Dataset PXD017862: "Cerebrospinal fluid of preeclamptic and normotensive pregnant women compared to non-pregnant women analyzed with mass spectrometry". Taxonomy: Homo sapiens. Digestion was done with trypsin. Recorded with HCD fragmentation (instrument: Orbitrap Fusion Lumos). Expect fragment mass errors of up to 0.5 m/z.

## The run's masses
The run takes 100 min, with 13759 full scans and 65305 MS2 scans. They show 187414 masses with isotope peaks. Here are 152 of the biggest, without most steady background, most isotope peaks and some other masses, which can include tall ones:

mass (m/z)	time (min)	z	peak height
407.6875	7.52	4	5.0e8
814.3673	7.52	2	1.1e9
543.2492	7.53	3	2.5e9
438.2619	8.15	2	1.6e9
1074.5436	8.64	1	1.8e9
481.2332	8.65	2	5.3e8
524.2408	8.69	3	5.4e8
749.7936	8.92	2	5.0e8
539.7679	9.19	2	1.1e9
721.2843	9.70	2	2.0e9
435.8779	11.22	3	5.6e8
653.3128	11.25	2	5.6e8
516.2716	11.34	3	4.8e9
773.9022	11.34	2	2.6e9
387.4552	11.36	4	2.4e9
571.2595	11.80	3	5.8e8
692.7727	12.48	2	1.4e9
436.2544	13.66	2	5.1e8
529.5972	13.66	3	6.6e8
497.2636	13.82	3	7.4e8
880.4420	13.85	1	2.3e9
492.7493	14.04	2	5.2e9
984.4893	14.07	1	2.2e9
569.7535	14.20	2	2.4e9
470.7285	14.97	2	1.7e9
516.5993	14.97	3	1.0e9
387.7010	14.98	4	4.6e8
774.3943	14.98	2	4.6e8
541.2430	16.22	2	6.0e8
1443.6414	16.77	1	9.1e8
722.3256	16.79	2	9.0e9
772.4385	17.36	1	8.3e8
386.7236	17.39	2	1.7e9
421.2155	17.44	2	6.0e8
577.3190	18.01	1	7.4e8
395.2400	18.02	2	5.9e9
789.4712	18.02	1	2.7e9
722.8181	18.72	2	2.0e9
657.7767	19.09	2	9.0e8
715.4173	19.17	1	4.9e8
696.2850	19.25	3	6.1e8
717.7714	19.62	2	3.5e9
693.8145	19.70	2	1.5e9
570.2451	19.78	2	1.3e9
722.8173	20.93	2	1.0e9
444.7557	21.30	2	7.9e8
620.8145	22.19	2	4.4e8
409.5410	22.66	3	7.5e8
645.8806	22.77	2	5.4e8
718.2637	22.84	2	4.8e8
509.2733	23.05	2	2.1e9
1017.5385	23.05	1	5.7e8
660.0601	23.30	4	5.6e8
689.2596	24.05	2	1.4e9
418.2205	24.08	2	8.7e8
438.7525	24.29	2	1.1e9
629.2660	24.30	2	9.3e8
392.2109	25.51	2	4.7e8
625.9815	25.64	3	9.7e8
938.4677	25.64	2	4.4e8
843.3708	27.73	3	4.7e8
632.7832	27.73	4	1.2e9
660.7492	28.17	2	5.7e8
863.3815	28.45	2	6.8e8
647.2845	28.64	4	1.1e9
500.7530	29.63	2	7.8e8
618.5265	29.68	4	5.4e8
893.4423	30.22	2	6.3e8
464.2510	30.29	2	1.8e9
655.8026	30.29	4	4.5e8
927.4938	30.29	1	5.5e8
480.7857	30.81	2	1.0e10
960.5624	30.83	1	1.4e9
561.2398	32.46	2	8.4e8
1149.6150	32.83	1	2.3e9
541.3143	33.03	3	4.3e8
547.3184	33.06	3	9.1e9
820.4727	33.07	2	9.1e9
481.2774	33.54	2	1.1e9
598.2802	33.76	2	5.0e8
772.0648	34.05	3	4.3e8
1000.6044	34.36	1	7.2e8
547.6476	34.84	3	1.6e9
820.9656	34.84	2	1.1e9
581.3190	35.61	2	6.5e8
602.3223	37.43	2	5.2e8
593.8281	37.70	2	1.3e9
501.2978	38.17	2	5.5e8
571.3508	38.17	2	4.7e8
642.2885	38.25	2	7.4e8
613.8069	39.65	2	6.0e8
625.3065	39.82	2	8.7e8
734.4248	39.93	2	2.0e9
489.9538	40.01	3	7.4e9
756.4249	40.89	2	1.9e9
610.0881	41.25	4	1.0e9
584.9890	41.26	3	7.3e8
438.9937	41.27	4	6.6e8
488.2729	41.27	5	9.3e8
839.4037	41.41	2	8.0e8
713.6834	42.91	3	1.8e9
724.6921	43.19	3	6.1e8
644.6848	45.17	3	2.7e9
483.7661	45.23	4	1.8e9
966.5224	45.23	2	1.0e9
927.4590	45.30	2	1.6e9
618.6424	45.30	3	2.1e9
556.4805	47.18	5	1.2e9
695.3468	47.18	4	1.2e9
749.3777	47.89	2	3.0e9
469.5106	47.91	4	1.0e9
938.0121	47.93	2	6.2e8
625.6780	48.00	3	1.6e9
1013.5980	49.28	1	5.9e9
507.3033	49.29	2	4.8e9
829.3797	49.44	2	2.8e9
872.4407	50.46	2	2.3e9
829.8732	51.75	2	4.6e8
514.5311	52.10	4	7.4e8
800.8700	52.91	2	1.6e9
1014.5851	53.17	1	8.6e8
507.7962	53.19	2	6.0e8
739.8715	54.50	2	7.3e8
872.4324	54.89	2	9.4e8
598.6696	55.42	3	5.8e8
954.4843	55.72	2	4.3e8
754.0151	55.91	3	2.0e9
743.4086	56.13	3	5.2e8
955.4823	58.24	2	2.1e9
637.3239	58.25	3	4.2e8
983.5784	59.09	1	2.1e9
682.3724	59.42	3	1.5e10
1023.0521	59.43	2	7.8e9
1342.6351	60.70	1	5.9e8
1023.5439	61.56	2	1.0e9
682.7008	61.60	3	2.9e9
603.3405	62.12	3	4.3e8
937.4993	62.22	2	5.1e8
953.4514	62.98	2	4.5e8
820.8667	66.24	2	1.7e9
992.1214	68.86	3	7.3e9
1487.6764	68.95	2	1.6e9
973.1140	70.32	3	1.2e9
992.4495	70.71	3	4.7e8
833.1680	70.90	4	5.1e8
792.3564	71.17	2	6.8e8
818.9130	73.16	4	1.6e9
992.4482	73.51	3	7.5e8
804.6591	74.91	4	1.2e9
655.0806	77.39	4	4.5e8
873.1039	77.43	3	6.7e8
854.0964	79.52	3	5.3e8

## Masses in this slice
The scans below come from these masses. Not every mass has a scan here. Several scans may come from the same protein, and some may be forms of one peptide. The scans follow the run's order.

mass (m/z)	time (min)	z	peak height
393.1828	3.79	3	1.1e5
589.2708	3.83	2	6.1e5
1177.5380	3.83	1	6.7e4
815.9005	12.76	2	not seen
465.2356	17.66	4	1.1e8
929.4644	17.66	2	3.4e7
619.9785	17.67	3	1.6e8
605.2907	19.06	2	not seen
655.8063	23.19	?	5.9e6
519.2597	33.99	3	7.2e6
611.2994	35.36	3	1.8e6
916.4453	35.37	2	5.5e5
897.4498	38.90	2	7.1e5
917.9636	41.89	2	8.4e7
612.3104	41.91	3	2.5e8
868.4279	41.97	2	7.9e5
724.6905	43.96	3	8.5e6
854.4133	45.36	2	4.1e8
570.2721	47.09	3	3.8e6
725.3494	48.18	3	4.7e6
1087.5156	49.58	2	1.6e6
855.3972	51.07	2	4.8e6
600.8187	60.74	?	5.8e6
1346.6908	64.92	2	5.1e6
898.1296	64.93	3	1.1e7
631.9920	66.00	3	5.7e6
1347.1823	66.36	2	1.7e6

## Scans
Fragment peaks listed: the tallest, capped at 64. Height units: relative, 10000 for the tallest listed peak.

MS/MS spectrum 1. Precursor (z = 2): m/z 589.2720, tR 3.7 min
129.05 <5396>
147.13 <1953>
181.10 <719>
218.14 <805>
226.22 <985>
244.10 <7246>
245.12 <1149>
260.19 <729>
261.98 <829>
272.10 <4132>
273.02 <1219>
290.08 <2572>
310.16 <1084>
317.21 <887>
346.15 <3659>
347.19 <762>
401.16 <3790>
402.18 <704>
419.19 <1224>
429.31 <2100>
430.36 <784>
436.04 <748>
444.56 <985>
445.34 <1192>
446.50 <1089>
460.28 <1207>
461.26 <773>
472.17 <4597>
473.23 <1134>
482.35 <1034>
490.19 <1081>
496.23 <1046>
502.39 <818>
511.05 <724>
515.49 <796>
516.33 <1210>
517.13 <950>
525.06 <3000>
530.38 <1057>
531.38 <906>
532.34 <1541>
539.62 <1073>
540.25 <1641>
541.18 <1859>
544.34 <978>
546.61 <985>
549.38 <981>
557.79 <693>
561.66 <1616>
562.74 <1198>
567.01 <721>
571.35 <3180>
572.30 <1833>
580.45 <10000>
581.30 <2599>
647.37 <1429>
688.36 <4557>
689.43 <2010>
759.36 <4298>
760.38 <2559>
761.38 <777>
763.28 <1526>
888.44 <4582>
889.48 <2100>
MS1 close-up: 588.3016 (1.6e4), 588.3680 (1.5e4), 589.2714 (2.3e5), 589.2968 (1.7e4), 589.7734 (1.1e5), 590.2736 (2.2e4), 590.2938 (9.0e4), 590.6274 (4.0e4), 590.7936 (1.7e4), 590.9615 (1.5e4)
Annotation: y1-H2O = 129.05 | y1 = 147.13 | y2-H2O = 226.22 | y2 = 244.10 | a2 = 261.98 | b2-H2O = 272.10 | b2 = 290.08 | b3-H2O = 401.16 | b3-H2O isotope = 402.18 | b3 = 419.19 | y4 = 429.31 | y4 isotope = 430.36 | b4-H2O = 472.17 | b4-H2O isotope = 473.23 | b4 = 490.19 | y9++ = 525.06 | prec-H2O++ = 580.45 | y6 = 688.36 | y6 isotope = 689.43 | y7 = 759.36 | y7 isotope = 760.38 | y8 = 888.44 | y8 isotope = 889.48
Peptide: EC(+57.02)EAVC(+57.02)GKPK, probability 99%

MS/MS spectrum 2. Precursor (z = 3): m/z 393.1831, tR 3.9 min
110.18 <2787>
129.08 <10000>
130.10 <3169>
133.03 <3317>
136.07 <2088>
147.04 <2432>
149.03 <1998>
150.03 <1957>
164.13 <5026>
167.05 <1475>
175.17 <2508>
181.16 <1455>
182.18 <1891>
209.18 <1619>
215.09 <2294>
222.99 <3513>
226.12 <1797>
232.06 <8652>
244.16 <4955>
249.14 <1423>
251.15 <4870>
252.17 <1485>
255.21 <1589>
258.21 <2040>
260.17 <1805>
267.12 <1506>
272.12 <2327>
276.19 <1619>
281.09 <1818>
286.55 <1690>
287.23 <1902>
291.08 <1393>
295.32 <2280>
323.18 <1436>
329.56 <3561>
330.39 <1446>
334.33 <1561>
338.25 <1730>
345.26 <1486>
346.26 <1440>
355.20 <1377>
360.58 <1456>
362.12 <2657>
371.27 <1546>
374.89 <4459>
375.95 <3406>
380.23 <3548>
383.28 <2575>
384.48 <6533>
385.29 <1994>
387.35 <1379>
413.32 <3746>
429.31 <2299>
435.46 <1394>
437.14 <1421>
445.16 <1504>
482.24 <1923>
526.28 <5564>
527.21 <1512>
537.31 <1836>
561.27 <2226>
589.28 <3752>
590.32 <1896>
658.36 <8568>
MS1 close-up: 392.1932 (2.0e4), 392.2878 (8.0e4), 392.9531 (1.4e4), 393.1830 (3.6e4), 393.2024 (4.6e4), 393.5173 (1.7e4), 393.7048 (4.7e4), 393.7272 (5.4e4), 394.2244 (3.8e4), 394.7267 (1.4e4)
The same neutral mass as scan 1, in a different charge state and at about the same time. The peaks in common include scan 1's y1, y2 and y4.
Annotation: y1-H2O = 129.08 | y1 = 147.04 | y2-H2O = 226.12 | y2 = 244.16 | y5++ or b5++ = 295.32 | y3-NH3 = 355.20 | y7++ = 380.23 | y4 = 429.31 | y5 = 589.28 | y5 isotope = 590.32
Peptide: EC(+57.02)EAVC(+57.02)GKPK, probability 99%

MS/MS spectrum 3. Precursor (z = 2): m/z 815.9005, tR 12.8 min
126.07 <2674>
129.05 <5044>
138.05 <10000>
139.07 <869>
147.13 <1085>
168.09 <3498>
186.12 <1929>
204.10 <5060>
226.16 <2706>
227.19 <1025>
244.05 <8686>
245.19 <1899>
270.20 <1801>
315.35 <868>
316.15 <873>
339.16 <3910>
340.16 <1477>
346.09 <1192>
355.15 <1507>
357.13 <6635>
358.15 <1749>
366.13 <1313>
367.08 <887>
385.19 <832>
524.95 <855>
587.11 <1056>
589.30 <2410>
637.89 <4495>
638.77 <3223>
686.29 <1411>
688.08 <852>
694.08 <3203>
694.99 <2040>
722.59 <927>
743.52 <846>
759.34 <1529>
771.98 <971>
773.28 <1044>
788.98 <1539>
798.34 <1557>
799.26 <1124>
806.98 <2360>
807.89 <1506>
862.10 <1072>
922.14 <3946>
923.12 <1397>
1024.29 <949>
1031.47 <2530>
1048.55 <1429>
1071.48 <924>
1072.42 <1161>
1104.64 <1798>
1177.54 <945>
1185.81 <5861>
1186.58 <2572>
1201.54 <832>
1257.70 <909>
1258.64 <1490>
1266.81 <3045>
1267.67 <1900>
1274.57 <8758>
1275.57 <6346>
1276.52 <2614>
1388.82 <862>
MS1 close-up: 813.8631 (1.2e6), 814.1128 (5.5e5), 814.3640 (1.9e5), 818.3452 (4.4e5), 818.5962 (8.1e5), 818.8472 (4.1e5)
Against scan 1, the neutral mass is about 453.26 Da heavier. Recurring here: that scan's y1, y6, y7 and y9++.
Annotation: y1-H2O = 129.05 | y1 = 147.13 | b2-H2O or y2-H2O = 226.16 | y2 or b2 = 244.05 | b3-H2O = 339.16 | y3-NH3 = 355.15 | b3 = 357.13 | b3 isotope = 358.15 | y9++ = 524.95 | y5 = 589.30 | y11++ = 637.89 | y6 = 688.08 | y12++ or b12++ = 694.08 | y7 = 759.34 | prec-H2O++ = 806.98 | b9-H2O = 1024.29 | y9-NH3 = 1031.47 | y9 = 1048.55 | y10 = 1177.54 | y11 = 1274.57 | y11 isotope = 1275.57
Peptide: DKLPEC(+57.02)EAVC(+57.02)GKPK, probability 99%

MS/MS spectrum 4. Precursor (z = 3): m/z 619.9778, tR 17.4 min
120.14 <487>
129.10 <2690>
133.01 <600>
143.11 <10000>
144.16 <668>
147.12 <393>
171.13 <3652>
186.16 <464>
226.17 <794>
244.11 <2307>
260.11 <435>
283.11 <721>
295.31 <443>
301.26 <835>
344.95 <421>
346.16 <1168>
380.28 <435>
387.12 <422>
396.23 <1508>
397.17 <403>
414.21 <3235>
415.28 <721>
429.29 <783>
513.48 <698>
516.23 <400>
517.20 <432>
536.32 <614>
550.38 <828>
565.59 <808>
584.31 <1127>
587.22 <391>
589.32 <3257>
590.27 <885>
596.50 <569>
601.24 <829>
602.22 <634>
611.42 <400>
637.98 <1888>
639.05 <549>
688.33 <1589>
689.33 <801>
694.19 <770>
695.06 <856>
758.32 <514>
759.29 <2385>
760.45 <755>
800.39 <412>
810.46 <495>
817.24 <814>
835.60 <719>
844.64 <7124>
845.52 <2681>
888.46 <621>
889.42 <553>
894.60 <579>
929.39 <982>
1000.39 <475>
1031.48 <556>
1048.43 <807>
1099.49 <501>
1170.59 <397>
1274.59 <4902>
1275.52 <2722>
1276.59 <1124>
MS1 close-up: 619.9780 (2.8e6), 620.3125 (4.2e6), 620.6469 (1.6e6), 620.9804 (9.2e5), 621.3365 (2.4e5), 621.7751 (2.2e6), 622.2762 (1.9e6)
Against scan 3, this peptide measures about 227.13 Da heavier. Recurring here: that scan's y1, y5, y6, y7, y9, y11 and y11++. Moved by the same mass: scan 3's b3 to 584.31 (b6 here).
Annotation: y1-H2O = 129.10 | a2 = 143.11 | y1 = 147.12 | b2 = 171.13 | y2-H2O = 226.17 | y2 = 244.11 | y5++ = 295.31 | y7++ = 380.28 | y4 = 429.29 | b10++ = 550.38 | b6 = 584.31 | y5 = 589.32 | y5 isotope = 590.27 | y11++ = 637.98 | y6 = 688.33 | y6 isotope = 689.33 | y13++ = 758.32 | y7 = 759.29 | y7 isotope = 760.45 | b8 = 810.46 | y15++ = 844.64 | y8 = 888.46 | y9-NH3 = 1031.48 | y9 = 1048.43 | b10 = 1099.49 | b11 = 1170.59 | y11 = 1274.59 | y11 isotope = 1275.52
Peptide: AVGDKLPEC(+57.02)EAVC(+57.02)GKPK, probability 99%

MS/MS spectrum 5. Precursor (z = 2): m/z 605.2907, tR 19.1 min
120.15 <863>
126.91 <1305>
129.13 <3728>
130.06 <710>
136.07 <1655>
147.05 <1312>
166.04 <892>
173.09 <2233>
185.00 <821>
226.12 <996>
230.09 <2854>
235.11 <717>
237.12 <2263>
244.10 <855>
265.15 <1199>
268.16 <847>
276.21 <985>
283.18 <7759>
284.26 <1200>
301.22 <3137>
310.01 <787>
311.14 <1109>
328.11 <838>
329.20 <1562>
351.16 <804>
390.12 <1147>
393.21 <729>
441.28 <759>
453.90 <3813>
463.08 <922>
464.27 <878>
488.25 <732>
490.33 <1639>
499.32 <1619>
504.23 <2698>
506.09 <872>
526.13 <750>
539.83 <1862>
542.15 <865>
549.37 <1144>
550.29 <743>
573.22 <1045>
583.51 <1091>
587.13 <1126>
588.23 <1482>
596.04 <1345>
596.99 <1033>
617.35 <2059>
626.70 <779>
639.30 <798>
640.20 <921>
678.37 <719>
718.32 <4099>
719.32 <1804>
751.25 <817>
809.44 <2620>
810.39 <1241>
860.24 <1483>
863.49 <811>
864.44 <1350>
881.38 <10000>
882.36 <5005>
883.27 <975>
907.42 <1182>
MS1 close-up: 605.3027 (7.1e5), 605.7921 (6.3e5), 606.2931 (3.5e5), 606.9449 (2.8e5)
Annotation: y1-H2O = 129.13 | imm. Y = 136.07 | y1 = 147.05 | b2 = 173.09 | b3 = 230.09 | y2 = 276.21 | a4 = 301.22 | b4-H2O = 311.14 | b4 = 329.20 | y3 = 390.12 | y7++ = 441.28 | y4 = 504.23 | y5 = 617.35 | a7 = 678.37 | y6 = 718.32 | y6 isotope = 719.32 | y7-NH3 = 864.44 | y7 = 881.38 | y7 isotope = 882.36
Peptide: GDGVYTLNNEK, probability 99%

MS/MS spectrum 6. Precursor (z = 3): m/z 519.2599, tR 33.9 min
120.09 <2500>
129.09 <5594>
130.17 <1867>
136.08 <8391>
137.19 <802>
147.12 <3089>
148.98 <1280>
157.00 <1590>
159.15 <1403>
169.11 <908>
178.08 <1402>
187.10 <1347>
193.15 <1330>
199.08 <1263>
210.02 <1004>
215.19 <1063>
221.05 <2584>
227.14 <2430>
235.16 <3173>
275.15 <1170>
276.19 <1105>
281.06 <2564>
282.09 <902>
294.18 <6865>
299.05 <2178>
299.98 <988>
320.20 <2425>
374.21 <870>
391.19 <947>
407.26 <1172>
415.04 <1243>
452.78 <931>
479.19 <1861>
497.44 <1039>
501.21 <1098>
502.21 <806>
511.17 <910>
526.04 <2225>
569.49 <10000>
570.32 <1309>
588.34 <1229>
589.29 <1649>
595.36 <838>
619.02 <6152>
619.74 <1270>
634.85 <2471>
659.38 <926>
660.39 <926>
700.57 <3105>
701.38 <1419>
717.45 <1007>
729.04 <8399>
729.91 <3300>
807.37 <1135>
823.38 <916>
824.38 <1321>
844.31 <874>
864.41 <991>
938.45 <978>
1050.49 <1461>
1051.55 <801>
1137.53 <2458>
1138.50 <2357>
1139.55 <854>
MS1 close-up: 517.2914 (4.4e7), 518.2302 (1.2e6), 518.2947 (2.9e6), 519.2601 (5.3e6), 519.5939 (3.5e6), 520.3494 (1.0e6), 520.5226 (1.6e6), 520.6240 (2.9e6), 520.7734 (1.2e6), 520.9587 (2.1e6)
Annotation: imm. F = 120.09 | a2 or y1-H2O = 129.09 | imm. Y = 136.08 | y1 = 147.12 | b2 = 157.00 | imm. W = 159.15 | y2 = 294.18 | b3 = 320.20 | y3-NH3 or a4 = 391.19 | y4 = 479.19 | y8++ = 497.44 | y9++ = 526.04 | y10++ = 569.49 | y11++ = 619.02 | y12++ = 700.57 | y13++ = 729.04 | y7 = 807.37 | y9 = 1050.49 | y9 isotope = 1051.55 | y10 = 1137.53
Peptide: VGYVSGWGRN(+0.98)ANFK, probability 65%; else VGYVSGWGRNAN(+0.98)FK, probability 25%

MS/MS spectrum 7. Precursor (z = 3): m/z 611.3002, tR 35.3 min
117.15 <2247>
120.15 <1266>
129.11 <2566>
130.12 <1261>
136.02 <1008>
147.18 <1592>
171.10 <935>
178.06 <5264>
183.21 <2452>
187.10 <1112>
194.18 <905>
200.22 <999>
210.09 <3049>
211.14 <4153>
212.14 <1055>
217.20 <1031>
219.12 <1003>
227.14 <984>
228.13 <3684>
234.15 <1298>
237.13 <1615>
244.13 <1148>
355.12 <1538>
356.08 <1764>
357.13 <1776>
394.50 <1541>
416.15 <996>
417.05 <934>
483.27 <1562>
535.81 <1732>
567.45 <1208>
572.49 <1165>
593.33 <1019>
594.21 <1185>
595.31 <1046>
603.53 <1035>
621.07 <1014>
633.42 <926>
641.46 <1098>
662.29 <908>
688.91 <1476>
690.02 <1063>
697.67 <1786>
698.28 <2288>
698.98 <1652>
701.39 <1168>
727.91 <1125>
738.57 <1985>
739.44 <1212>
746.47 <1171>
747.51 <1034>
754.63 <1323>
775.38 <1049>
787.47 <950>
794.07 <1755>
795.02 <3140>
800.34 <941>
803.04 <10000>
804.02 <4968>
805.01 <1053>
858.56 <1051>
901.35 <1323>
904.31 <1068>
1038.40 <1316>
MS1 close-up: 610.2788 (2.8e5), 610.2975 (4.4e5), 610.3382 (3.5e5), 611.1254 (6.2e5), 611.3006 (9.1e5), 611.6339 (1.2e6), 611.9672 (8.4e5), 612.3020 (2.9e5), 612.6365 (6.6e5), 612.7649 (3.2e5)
Annotation: imm. F = 120.15 | y1-H2O = 129.11 | y1 = 147.18 | y3++ = 183.21 | a2 = 200.22 | b2-H2O = 210.09 | b2 = 228.13 | y2 = 234.15 | y14+++ = 535.81 | y11++ = 641.46 | y12++ = 698.28 | y13++ = 754.63 | y7 = 800.34 | y14++ = 803.04 | y8 = 901.35 | y9 = 1038.40
Peptide: VQPILNEHTFC(+57.02)AGMSK, probability 99%

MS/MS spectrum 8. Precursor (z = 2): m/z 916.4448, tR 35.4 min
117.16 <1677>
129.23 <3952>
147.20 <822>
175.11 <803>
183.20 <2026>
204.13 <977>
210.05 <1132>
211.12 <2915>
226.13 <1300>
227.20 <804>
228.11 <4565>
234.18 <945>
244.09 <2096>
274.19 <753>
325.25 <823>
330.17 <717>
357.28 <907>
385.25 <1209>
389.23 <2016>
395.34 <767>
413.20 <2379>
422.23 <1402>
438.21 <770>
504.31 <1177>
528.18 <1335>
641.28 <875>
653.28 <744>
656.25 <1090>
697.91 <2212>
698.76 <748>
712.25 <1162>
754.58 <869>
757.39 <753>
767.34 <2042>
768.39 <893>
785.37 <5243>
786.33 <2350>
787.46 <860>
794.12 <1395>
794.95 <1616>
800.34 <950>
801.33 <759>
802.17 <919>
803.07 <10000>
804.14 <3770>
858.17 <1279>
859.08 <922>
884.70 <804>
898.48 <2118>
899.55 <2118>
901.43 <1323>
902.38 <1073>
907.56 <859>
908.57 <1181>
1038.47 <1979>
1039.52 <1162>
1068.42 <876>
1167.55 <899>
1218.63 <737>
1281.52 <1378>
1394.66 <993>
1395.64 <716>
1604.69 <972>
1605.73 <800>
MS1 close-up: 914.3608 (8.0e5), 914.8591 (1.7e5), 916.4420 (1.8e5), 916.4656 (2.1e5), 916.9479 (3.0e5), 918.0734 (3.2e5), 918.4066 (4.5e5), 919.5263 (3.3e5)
Same neutral mass as scan 7, in a different charge state and at about the same time. Shared peaks include that scan's y2, y7, y8, y9, y11++, y12++, y13++ and y14++.
Annotation: y1-H2O = 129.23 | y1 = 147.20 | b2-H2O = 210.05 | b2-NH3 = 211.12 | b2 = 228.11 | y2 = 234.18 | b3 = 325.25 | y4 = 422.23 | b4 = 438.21 | y11++ = 641.28 | y6 = 653.28 | y12++ = 697.91 | y13++ = 754.58 | y7 = 800.34 | y14++ = 803.07 | y8 = 901.43 | prec-H2O++ = 907.56 | y9 = 1038.47 | y9 isotope = 1039.52 | y10 = 1167.55 | y11 = 1281.52 | y12 = 1394.66 | y12 isotope = 1395.64 | y14 = 1604.69 | y14 isotope = 1605.73
Peptide: VQPILNEHTFC(+57.02)AGMSK, probability 99%

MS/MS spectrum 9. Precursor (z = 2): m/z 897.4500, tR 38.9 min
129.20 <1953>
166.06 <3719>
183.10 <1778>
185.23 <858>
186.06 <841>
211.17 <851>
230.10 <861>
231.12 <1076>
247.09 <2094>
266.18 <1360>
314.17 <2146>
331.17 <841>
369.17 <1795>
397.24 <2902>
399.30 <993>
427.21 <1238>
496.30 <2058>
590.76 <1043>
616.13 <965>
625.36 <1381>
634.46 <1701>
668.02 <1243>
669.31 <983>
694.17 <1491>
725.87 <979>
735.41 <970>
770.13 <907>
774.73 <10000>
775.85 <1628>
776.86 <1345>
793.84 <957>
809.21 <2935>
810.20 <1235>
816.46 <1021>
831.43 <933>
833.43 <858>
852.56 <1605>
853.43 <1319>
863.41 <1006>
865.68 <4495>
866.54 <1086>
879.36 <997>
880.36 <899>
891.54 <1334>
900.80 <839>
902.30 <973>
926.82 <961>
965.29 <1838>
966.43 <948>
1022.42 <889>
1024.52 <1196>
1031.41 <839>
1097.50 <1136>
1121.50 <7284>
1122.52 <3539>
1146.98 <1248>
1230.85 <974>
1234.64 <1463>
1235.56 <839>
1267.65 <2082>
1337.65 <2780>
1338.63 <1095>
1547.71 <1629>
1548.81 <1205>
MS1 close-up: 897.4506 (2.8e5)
Annotation: b2 = 247.09 | y3-NH3 = 314.17 | y3 = 331.17 | b12++ = 668.02 | y12++ = 669.31 | y6 = 694.17 | y13++ = 725.87 | y14++ = 774.73 | y7 = 809.21 | y7 isotope = 810.20 | y9 = 1024.52 | y10 = 1121.50 | y10 isotope = 1122.52 | y11 = 1234.64 | y11 isotope = 1235.56 | y12 = 1337.65 | y12 isotope = 1338.63 | y14 = 1547.71 | y14 isotope = 1548.81
Peptide: VM(+15.99)PICLPSKDYAEVGR, probability 99%

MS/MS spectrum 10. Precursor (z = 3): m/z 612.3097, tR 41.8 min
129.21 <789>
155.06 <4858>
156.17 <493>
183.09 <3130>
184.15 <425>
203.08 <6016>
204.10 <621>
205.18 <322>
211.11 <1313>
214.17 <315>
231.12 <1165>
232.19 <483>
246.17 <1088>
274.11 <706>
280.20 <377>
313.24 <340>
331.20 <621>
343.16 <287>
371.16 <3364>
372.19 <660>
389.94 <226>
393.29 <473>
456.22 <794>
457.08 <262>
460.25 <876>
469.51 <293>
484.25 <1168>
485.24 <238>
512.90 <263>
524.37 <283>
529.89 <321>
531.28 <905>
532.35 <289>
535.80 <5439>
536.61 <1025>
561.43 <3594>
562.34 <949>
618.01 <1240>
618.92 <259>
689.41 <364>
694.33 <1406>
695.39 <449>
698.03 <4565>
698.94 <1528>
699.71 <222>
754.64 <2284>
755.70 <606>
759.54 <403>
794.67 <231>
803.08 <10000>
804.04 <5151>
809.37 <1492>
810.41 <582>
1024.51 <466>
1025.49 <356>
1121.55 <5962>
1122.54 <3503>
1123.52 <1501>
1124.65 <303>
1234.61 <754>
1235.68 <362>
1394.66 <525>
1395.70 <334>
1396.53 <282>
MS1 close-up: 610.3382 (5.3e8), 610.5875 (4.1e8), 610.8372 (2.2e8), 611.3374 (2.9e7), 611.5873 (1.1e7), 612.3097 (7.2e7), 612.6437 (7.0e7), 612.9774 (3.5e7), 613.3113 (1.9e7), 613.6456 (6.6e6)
Compared with scan 9, this peptide measures about 41.02 Da heavier. The peaks in common include scan 9's y3, y6, y7, y9, y10 and y11.
Annotation: a2 = 203.08 | y2-H2O = 214.17 | b2 = 231.12 | y3 = 331.20 | y4 = 460.25 | y8++ = 469.51 | y9++ = 512.90 | y5 = 531.28 | y5 isotope = 532.35 | y14+++ = 535.80 | y10++ = 561.43 | y11++ = 618.01 | y6 = 694.33 | y6 isotope = 695.39 | y12++ = 698.03 | y13++ = 754.64 | y14++ = 803.08 | y7 = 809.37 | y7 isotope = 810.41 | y9 = 1024.51 | y9 isotope = 1025.49 | y10 = 1121.55 | y10 isotope = 1122.54 | y11 = 1234.61 | y11 isotope = 1235.68 | y12 = 1394.66 | y12 isotope = 1395.70
Peptide: VMPIC(+57.02)LPSKDYAEVGR, probability 99%

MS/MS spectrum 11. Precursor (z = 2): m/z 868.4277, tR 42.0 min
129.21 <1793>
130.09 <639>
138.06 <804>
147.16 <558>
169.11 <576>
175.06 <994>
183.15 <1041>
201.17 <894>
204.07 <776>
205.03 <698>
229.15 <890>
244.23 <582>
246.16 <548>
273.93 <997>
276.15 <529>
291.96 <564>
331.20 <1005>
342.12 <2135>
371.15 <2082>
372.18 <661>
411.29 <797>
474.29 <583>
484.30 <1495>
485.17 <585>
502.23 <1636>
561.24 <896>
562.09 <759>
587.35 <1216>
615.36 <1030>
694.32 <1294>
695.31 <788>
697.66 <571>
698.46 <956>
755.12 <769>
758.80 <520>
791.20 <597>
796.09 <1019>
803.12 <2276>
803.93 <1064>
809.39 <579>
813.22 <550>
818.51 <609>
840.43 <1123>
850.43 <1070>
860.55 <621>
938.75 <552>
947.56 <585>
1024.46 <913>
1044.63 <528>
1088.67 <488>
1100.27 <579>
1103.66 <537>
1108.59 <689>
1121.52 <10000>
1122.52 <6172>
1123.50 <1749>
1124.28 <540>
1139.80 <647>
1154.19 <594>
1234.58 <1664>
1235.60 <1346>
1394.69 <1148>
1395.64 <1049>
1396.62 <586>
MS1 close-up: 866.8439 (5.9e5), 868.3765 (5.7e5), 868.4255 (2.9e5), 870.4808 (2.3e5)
Relative to scan 10, the neutral mass is about 99.07 Da lighter. The peaks in common include scan 10's y3, y7, y9, y10, y10++, y11, y12 and y14++.
Annotation: y1 = 175.06 | a2 = 201.17 | b2 = 229.15 | y3 = 331.20 | b3 = 342.12 | a4 = 474.29 | b4-H2O = 484.30 | b4 = 502.23 | y10++ = 561.24 | a5 = 587.35 | b5 = 615.36 | y6 or b6-H2O = 694.32 | y14++ = 803.12 | y7 = 809.39 | y9 = 1024.46 | y10-H2O = 1103.66 | y10 = 1121.52 | y10 isotope = 1122.52 | y11 = 1234.58 | y11 isotope = 1235.60 | y12 = 1394.69 | y12 isotope = 1395.64
Peptide: MPIC(+57.02)LPSKDYAEVGR, probability 99%

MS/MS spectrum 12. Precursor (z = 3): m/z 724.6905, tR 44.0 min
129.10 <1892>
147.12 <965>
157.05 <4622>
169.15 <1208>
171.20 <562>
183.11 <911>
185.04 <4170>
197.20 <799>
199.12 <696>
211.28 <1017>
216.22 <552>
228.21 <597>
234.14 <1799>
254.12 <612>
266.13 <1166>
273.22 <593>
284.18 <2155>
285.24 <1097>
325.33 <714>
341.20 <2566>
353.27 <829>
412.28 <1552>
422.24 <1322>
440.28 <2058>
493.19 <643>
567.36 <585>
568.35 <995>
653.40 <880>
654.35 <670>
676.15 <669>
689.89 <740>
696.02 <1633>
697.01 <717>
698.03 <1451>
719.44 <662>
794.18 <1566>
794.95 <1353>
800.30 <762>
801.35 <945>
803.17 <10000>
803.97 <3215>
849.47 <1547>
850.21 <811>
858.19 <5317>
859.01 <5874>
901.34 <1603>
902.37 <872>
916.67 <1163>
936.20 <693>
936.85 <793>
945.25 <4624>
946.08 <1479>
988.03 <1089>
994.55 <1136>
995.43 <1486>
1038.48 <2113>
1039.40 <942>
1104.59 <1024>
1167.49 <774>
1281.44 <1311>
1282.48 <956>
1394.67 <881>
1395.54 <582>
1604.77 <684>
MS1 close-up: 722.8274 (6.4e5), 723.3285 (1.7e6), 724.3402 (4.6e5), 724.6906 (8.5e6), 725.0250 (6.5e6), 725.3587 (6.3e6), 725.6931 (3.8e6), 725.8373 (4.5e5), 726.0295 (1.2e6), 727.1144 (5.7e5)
Compared with scan 7, this peptide measures about 340.17 Da heavier. The peaks in common include scan 7's y1, y2, y3++, y7, y8, y9, y12++ and y14++. Moved by the same mass: scan 7's b2 to 568.35 (b6 here).
Annotation: y1-H2O = 129.10 | y1 = 147.12 | a2 = 157.05 | b4++ = 171.20 | y3++ = 183.11 | b2 = 185.04 | y2-H2O = 216.22 | y2 = 234.14 | b3-H2O = 266.13 | b3 = 284.18 | b4 = 341.20 | a5 = 412.28 | y4 = 422.24 | b5 = 440.28 | y5 = 493.19 | b6 = 568.35 | y6 = 653.40 | y19+++ = 696.02 | y12++ = 698.03 | y7 = 800.30 | y14++ = 803.17 | y15-H2O++ = 858.19 | y8 = 901.34 | y8 isotope = 902.37 | y16++ = 916.67 | y17-H2O++ = 936.20 | y17++ = 945.25 | y18++ = 994.55 | y9 = 1038.48 | y9 isotope = 1039.40 | y10 = 1167.49 | y11 = 1281.44 | y11 isotope = 1282.48 | y12 = 1394.67 | y12 isotope = 1395.54 | y14 = 1604.77
Peptide: SPVGVQPILNEHTFC(+57.02)AGMSK, probability 99%

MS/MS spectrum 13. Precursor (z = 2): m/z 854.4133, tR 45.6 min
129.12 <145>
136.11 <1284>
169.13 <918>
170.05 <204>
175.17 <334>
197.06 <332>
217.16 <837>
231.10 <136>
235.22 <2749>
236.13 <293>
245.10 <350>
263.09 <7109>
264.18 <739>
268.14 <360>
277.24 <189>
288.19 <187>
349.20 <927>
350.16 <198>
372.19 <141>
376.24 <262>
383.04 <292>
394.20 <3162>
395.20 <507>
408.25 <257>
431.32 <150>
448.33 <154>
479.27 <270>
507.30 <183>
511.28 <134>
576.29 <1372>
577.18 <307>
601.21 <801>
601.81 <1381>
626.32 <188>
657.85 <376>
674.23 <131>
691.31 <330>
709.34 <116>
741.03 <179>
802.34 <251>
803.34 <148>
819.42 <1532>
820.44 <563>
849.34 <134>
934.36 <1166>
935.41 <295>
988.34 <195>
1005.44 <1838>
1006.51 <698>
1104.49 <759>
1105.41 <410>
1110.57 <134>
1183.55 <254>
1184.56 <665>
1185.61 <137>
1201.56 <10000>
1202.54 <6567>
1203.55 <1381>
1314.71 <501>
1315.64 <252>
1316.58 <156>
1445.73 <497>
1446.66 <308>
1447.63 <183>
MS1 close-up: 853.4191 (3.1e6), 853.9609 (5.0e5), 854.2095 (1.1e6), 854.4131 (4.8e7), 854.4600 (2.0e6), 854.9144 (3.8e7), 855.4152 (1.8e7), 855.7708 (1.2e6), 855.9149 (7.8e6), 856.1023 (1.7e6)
Annotation: y1 = 175.17 | a2 = 235.22 | b2-H2O = 245.10 | b2 = 263.09 | y2 = 288.19 | b3-H2O = 376.24 | b3 = 394.20 | b3 isotope = 395.20 | y3 = 448.33 | a4 = 479.27 | b4 = 507.30 | y4 = 576.29 | y4 isotope = 577.18 | y10++ = 601.21 | y11++ = 657.85 | y5 = 691.31 | y6-NH3 = 802.34 | y6-NH3 isotope = 803.34 | y6 = 819.42 | y6 isotope = 820.44 | y7 = 934.36 | y7 isotope = 935.41 | y8 = 1005.44 | y8 isotope = 1006.51 | y10-H2O = 1183.55 | y10-NH3 = 1184.56 | y10-NH3 isotope = 1185.61 | y10 = 1201.56 | y10 isotope = 1202.54 | y11 = 1314.71 | y11 isotope = 1315.64 | y12 = 1445.73 | y12 isotope = 1446.66
Peptide: YVMLPVADQDQC(+57.02)IR, probability 99%

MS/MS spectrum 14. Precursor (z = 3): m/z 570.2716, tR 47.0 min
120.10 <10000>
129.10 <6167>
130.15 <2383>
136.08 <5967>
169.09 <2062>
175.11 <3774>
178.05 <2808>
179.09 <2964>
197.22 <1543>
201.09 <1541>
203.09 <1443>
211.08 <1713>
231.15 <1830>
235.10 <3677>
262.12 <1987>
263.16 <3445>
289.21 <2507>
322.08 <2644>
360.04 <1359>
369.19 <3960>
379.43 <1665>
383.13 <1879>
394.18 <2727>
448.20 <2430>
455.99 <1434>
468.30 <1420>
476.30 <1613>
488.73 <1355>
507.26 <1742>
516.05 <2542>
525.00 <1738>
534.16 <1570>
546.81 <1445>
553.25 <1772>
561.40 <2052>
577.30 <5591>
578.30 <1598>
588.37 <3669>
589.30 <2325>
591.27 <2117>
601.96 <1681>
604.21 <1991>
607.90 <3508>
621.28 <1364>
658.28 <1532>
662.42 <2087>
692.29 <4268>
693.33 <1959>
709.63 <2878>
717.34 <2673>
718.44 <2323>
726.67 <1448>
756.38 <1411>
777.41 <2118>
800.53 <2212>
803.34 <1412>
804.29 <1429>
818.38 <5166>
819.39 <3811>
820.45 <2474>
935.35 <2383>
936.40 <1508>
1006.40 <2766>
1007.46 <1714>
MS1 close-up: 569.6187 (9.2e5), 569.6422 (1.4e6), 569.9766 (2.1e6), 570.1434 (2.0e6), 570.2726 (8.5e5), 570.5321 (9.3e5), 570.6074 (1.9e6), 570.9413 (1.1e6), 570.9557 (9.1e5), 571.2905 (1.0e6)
Relative to scan 13, the neutral mass is about 0.98 Da heavier. Shared peaks include scan 13's b2, b3, b4, y1, y3 and y11++.
Annotation: imm. Y = 136.08 | y1 = 175.11 | a2 = 235.10 | b2 = 263.16 | y4++ = 289.21 | b3 = 394.18 | y3 = 448.20 | y7++ = 468.30 | b4 = 507.26 | y9++ = 553.25 | y4 = 577.30 | y4 isotope = 578.30 | y10++ = 601.96 | b5 = 604.21 | y11++ = 658.28 | y5 = 692.29 | y5 isotope = 693.33 | b7-H2O = 756.38 | y6-NH3 = 803.34 | y7 = 935.35 | y7 isotope = 936.40 | y8 = 1006.40 | y8 isotope = 1007.46
Peptide: YVMLPVADQDQ(+0.98)C(+57.02)IR, probability 99%

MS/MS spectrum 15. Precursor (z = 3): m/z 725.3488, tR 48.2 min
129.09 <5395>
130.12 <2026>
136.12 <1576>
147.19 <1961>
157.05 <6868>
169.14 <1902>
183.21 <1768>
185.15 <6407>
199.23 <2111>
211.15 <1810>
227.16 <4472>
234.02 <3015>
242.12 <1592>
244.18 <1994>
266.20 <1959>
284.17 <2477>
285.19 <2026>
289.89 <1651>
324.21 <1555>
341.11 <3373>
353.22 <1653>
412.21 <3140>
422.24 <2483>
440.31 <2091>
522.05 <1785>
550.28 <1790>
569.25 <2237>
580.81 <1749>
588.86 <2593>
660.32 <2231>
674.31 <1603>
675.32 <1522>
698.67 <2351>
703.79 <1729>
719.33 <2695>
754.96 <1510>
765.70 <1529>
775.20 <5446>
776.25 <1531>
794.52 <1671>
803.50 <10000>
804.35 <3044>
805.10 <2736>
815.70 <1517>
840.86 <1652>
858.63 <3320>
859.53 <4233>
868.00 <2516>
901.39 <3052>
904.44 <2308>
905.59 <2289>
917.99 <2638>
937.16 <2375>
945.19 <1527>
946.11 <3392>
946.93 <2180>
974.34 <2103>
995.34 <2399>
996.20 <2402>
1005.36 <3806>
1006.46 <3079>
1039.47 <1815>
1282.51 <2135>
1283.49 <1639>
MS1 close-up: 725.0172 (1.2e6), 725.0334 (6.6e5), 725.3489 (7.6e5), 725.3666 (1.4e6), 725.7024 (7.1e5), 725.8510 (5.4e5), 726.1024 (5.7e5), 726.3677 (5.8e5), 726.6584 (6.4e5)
Compared with scan 12, this peptide measures about 1.97 Da heavier. Shared peaks include that scan's b4, b5, y1, y2, y3++, y4, y8 and y14++.
Annotation: y1-H2O = 129.09 | y1 = 147.19 | a2 = 157.05 | y3++ = 183.21 | b2 = 185.15 | y2 = 234.02 | b3-H2O = 266.20 | b3 = 284.17 | b4 = 341.11 | a5 = 412.21 | y4 = 422.24 | b5 = 440.31 | b6 = 569.25 | y12++ = 698.67 | prec-H2O+++ = 719.33 | y13++ = 754.96 | y14-H2O++ = 794.52 | y14++ = 803.50 | y15++ or b16-H2O++ = 868.00 | y8 = 901.39 | y17++ = 946.11 | y18++ = 995.34 | y11 = 1282.51 | y11 isotope = 1283.49
Peptide: SPVGVQ(+0.98)PILN(+0.98)EHTFC(+57.02)AGMSK, probability 90%

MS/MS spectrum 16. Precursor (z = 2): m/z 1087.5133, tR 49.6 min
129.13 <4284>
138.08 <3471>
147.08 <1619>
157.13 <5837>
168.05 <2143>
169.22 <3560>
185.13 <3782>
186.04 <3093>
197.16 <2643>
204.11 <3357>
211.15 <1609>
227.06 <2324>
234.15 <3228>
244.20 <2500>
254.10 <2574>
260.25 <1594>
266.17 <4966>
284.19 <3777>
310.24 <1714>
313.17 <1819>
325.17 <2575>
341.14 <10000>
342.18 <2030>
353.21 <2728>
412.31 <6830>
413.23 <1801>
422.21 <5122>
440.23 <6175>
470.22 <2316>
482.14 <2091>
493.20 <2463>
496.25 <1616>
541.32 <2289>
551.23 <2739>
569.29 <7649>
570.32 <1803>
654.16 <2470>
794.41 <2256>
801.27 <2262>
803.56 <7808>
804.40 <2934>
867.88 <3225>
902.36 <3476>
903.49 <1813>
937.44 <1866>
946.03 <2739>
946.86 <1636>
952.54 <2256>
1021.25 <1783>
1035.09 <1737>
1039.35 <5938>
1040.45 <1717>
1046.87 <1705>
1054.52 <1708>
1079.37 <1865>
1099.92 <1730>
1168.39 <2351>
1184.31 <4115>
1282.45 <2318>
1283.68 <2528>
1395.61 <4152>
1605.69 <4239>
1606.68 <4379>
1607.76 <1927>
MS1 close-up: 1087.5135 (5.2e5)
Annotation: y1-H2O = 129.13 | y1 = 147.08 | a2 = 157.13 | b2-NH3 = 168.05 | b2 = 185.13 | y2 = 234.15 | b3-H2O = 266.17 | b3 = 284.19 | a4 = 313.17 | b4 = 341.14 | a5 = 412.31 | y4 = 422.21 | b5 = 440.23 | y5 = 493.20 | a6 = 541.32 | b6-H2O = 551.23 | b6 = 569.29 | b6 isotope = 570.32 | y14-H2O++ = 794.41 | y14++ = 803.56 | y15++ = 867.88 | y17++ = 946.03 | y19-H2O++ = 1035.09 | y11 = 1282.45 | y12 = 1395.61 | y14 = 1605.69 | y14 isotope = 1606.68
Peptide: SPVGVQ(+0.98)PILN(+0.98)EHTFC(+57.02)AGMSK, probability 25%

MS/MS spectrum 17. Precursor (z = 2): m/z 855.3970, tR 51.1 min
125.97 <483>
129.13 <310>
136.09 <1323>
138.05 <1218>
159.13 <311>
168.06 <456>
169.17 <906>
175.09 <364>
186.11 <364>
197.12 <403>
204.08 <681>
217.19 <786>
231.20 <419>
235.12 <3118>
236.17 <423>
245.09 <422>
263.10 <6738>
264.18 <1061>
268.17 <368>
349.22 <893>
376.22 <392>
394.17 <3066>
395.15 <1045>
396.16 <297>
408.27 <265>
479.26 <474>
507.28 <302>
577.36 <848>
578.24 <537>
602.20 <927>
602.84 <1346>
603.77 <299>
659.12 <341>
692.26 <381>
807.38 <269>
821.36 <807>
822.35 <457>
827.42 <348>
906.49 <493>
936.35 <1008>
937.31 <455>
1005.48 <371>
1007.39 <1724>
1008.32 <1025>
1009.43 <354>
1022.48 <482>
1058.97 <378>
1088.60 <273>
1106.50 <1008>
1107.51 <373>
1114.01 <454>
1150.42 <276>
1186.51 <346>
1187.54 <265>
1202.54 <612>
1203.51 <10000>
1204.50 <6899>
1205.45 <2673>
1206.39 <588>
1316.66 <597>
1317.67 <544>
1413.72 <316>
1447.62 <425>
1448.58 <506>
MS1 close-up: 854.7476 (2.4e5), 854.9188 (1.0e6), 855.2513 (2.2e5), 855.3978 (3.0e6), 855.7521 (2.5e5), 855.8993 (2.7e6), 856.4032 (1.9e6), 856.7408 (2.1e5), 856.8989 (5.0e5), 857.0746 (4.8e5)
Relative to scan 14, the neutral mass is about 0.99 Da heavier. The peaks in common include scan 14's b2, b3, b4, y1, y4, y5 and y10++.
Annotation: y1 = 175.09 | a2 = 235.12 | b2-H2O = 245.09 | b2 = 263.10 | b3-H2O = 376.22 | b3 = 394.17 | b3 isotope = 395.15 | a4 = 479.26 | b4 = 507.28 | y4 = 577.36 | y10++ = 602.20 | y5 = 692.26 | y6 = 821.36 | y6 isotope = 822.35 | y7 = 936.35 | y7 isotope = 937.31 | y8 = 1007.39 | y8 isotope = 1008.32 | y9-H2O = 1088.60 | y9 = 1106.50 | y9 isotope = 1107.51 | y10-NH3 = 1186.51 | y10-NH3 isotope = 1187.54 | y10 = 1203.51 | y10 isotope = 1204.50 | y11 = 1316.66 | y11 isotope = 1317.67 | y12 = 1447.62
Peptide: YVMLPVADQ(+0.98)DQ(+0.98)C(+57.02)IR, probability 98%

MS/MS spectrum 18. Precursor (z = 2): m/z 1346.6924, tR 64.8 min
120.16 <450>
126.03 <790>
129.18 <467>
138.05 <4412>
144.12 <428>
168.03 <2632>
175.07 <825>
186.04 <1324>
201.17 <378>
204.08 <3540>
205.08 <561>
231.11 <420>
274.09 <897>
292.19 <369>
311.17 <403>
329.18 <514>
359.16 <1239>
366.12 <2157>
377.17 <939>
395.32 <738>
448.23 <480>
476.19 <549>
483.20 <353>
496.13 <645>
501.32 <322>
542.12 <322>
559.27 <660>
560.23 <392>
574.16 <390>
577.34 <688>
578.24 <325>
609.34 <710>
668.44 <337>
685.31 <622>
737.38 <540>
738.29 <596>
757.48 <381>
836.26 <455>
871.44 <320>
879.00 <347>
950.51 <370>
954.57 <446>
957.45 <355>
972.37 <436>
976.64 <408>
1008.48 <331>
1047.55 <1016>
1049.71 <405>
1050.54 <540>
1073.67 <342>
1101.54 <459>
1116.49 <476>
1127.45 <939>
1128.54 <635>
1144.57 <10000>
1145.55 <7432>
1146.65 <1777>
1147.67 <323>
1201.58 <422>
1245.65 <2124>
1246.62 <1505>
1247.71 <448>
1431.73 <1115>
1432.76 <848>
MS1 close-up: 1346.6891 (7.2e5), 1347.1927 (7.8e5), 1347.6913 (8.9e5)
Annotation: y1 = 175.07 | b2-H2O = 231.11 | b3-H2O = 359.16 | b3 = 377.17 | y3 = 395.32 | a4 = 448.23 | b4 = 476.19 | y4 = 496.13 | b5-H2O = 559.27 | b5 = 577.34 | b5 isotope = 578.24 | y5 = 609.34 | y6 = 737.38 | b7-H2O = 757.48 | y8 = 950.51 | b9-H2O = 957.45 | y9 = 1047.55 | b11-NH3 = 1116.49 | y10 = 1144.57 | y10 isotope = 1145.55 | y11 = 1245.65 | y11 isotope = 1246.62 | y12 = 1431.73 | y12 isotope = 1432.76
Peptide: FTQVTPTSLSAQWTPPNVQLTGYR, probability 99%

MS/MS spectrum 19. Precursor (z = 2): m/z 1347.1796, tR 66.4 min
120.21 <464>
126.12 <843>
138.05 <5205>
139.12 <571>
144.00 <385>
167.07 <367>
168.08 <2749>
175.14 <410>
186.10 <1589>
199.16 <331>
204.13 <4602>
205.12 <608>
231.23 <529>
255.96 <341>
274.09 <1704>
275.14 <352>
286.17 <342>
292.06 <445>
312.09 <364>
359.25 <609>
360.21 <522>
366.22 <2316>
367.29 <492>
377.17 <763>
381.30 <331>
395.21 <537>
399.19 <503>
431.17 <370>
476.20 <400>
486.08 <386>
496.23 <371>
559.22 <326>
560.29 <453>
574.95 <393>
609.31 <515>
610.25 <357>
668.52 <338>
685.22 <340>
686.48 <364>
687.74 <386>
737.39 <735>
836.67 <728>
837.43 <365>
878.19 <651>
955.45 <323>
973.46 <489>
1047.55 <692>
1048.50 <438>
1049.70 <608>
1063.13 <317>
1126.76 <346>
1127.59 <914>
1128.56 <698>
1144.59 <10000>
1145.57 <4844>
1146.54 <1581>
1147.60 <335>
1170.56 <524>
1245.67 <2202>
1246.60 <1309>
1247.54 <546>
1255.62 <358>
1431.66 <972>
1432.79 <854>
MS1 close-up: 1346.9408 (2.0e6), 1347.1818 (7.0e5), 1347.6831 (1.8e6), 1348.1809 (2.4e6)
Annotation: y1 = 175.14 | b2-H2O = 231.23 | b3-H2O = 359.25 | y3 = 395.21 | b4 = 476.20 | y4 = 496.23 | b5-H2O = 559.22 | b5-NH3 = 560.29 | y5 = 609.31 | y6 = 737.39 | y9 = 1048.50 | y10-H2O = 1127.59 | y11 = 1246.60 | y11 isotope = 1247.54
Peptide: FTQVTPTSLSAQWTPPN(+0.98)VQLTGYR, probability 45%; else FTQVTPTSLSAQ(+0.98)WTPPNVQLTGYR, probability 35%

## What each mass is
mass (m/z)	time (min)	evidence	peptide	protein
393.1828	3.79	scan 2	EC(+57.02)EAVC(+57.02)GKPK	HP (or a close relative)
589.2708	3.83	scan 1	EC(+57.02)EAVC(+57.02)GKPK	HP (or a close relative)
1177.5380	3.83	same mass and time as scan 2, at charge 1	EC(+57.02)EAVC(+57.02)GKPK	HP (or a close relative)
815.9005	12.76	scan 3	DKLPEC(+57.02)EAVC(+57.02)GKPK	HP (or a close relative)
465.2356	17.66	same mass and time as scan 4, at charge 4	AVGDKLPEC(+57.02)EAVC(+57.02)GKPK	HP (or a close relative)
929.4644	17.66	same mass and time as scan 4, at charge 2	AVGDKLPEC(+57.02)EAVC(+57.02)GKPK	HP (or a close relative)
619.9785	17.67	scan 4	AVGDKLPEC(+57.02)EAVC(+57.02)GKPK	HP (or a close relative)
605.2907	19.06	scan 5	GDGVYTLNNEK	HP
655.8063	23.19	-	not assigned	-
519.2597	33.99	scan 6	VGYVSGWGRN(+0.98)ANFK (site uncertain)	HP
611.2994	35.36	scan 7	VQPILNEHTFC(+57.02)AGMSK	HP
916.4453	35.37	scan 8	VQPILNEHTFC(+57.02)AGMSK	HP
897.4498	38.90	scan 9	VM(+15.99)PICLPSKDYAEVGR	HP
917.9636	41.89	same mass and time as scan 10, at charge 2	VMPIC(+57.02)LPSKDYAEVGR	HP
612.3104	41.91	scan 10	VMPIC(+57.02)LPSKDYAEVGR	HP
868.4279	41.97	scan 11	MPIC(+57.02)LPSKDYAEVGR	HP
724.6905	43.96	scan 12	SPVGVQPILNEHTFC(+57.02)AGMSK	HP
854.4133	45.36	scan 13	YVMLPVADQDQC(+57.02)IR	HP
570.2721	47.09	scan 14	YVMLPVADQDQ(+0.98)C(+57.02)IR	HP
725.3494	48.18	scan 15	SPVGVQ(+0.98)PILN(+0.98)EHTFC(+57.02)AGMSK	HP
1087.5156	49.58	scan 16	SPVGVQ(+0.98)PILN(+0.98)EHTFC(+57.02)AGMSK (only a guess)	HP, if the peptide is right
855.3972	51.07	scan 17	YVMLPVADQ(+0.98)DQ(+0.98)C(+57.02)IR	HP
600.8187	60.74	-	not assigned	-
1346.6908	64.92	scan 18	FTQVTPTSLSAQWTPPNVQLTGYR	FN1
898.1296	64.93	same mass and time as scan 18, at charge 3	FTQVTPTSLSAQWTPPNVQLTGYR	FN1
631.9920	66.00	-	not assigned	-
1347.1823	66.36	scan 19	FTQVTPTSLSAQWTPPN(+0.98)VQLTGYR (only a guess)	FN1, if the peptide is right

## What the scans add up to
- Scans 1, 2, 3, 4, 5, 6, 7, 8, 9, 10, 11, 12, 13, 14, 15 and 17: 10 peptides of Haptoglobin (HP, P00738). These scans cover residues 121-131, 137-153, 262-291, 298-311 and 326-345 of its 406 residues. 3 of the peptides could also come from a close relative. Scan 16 may belong here too.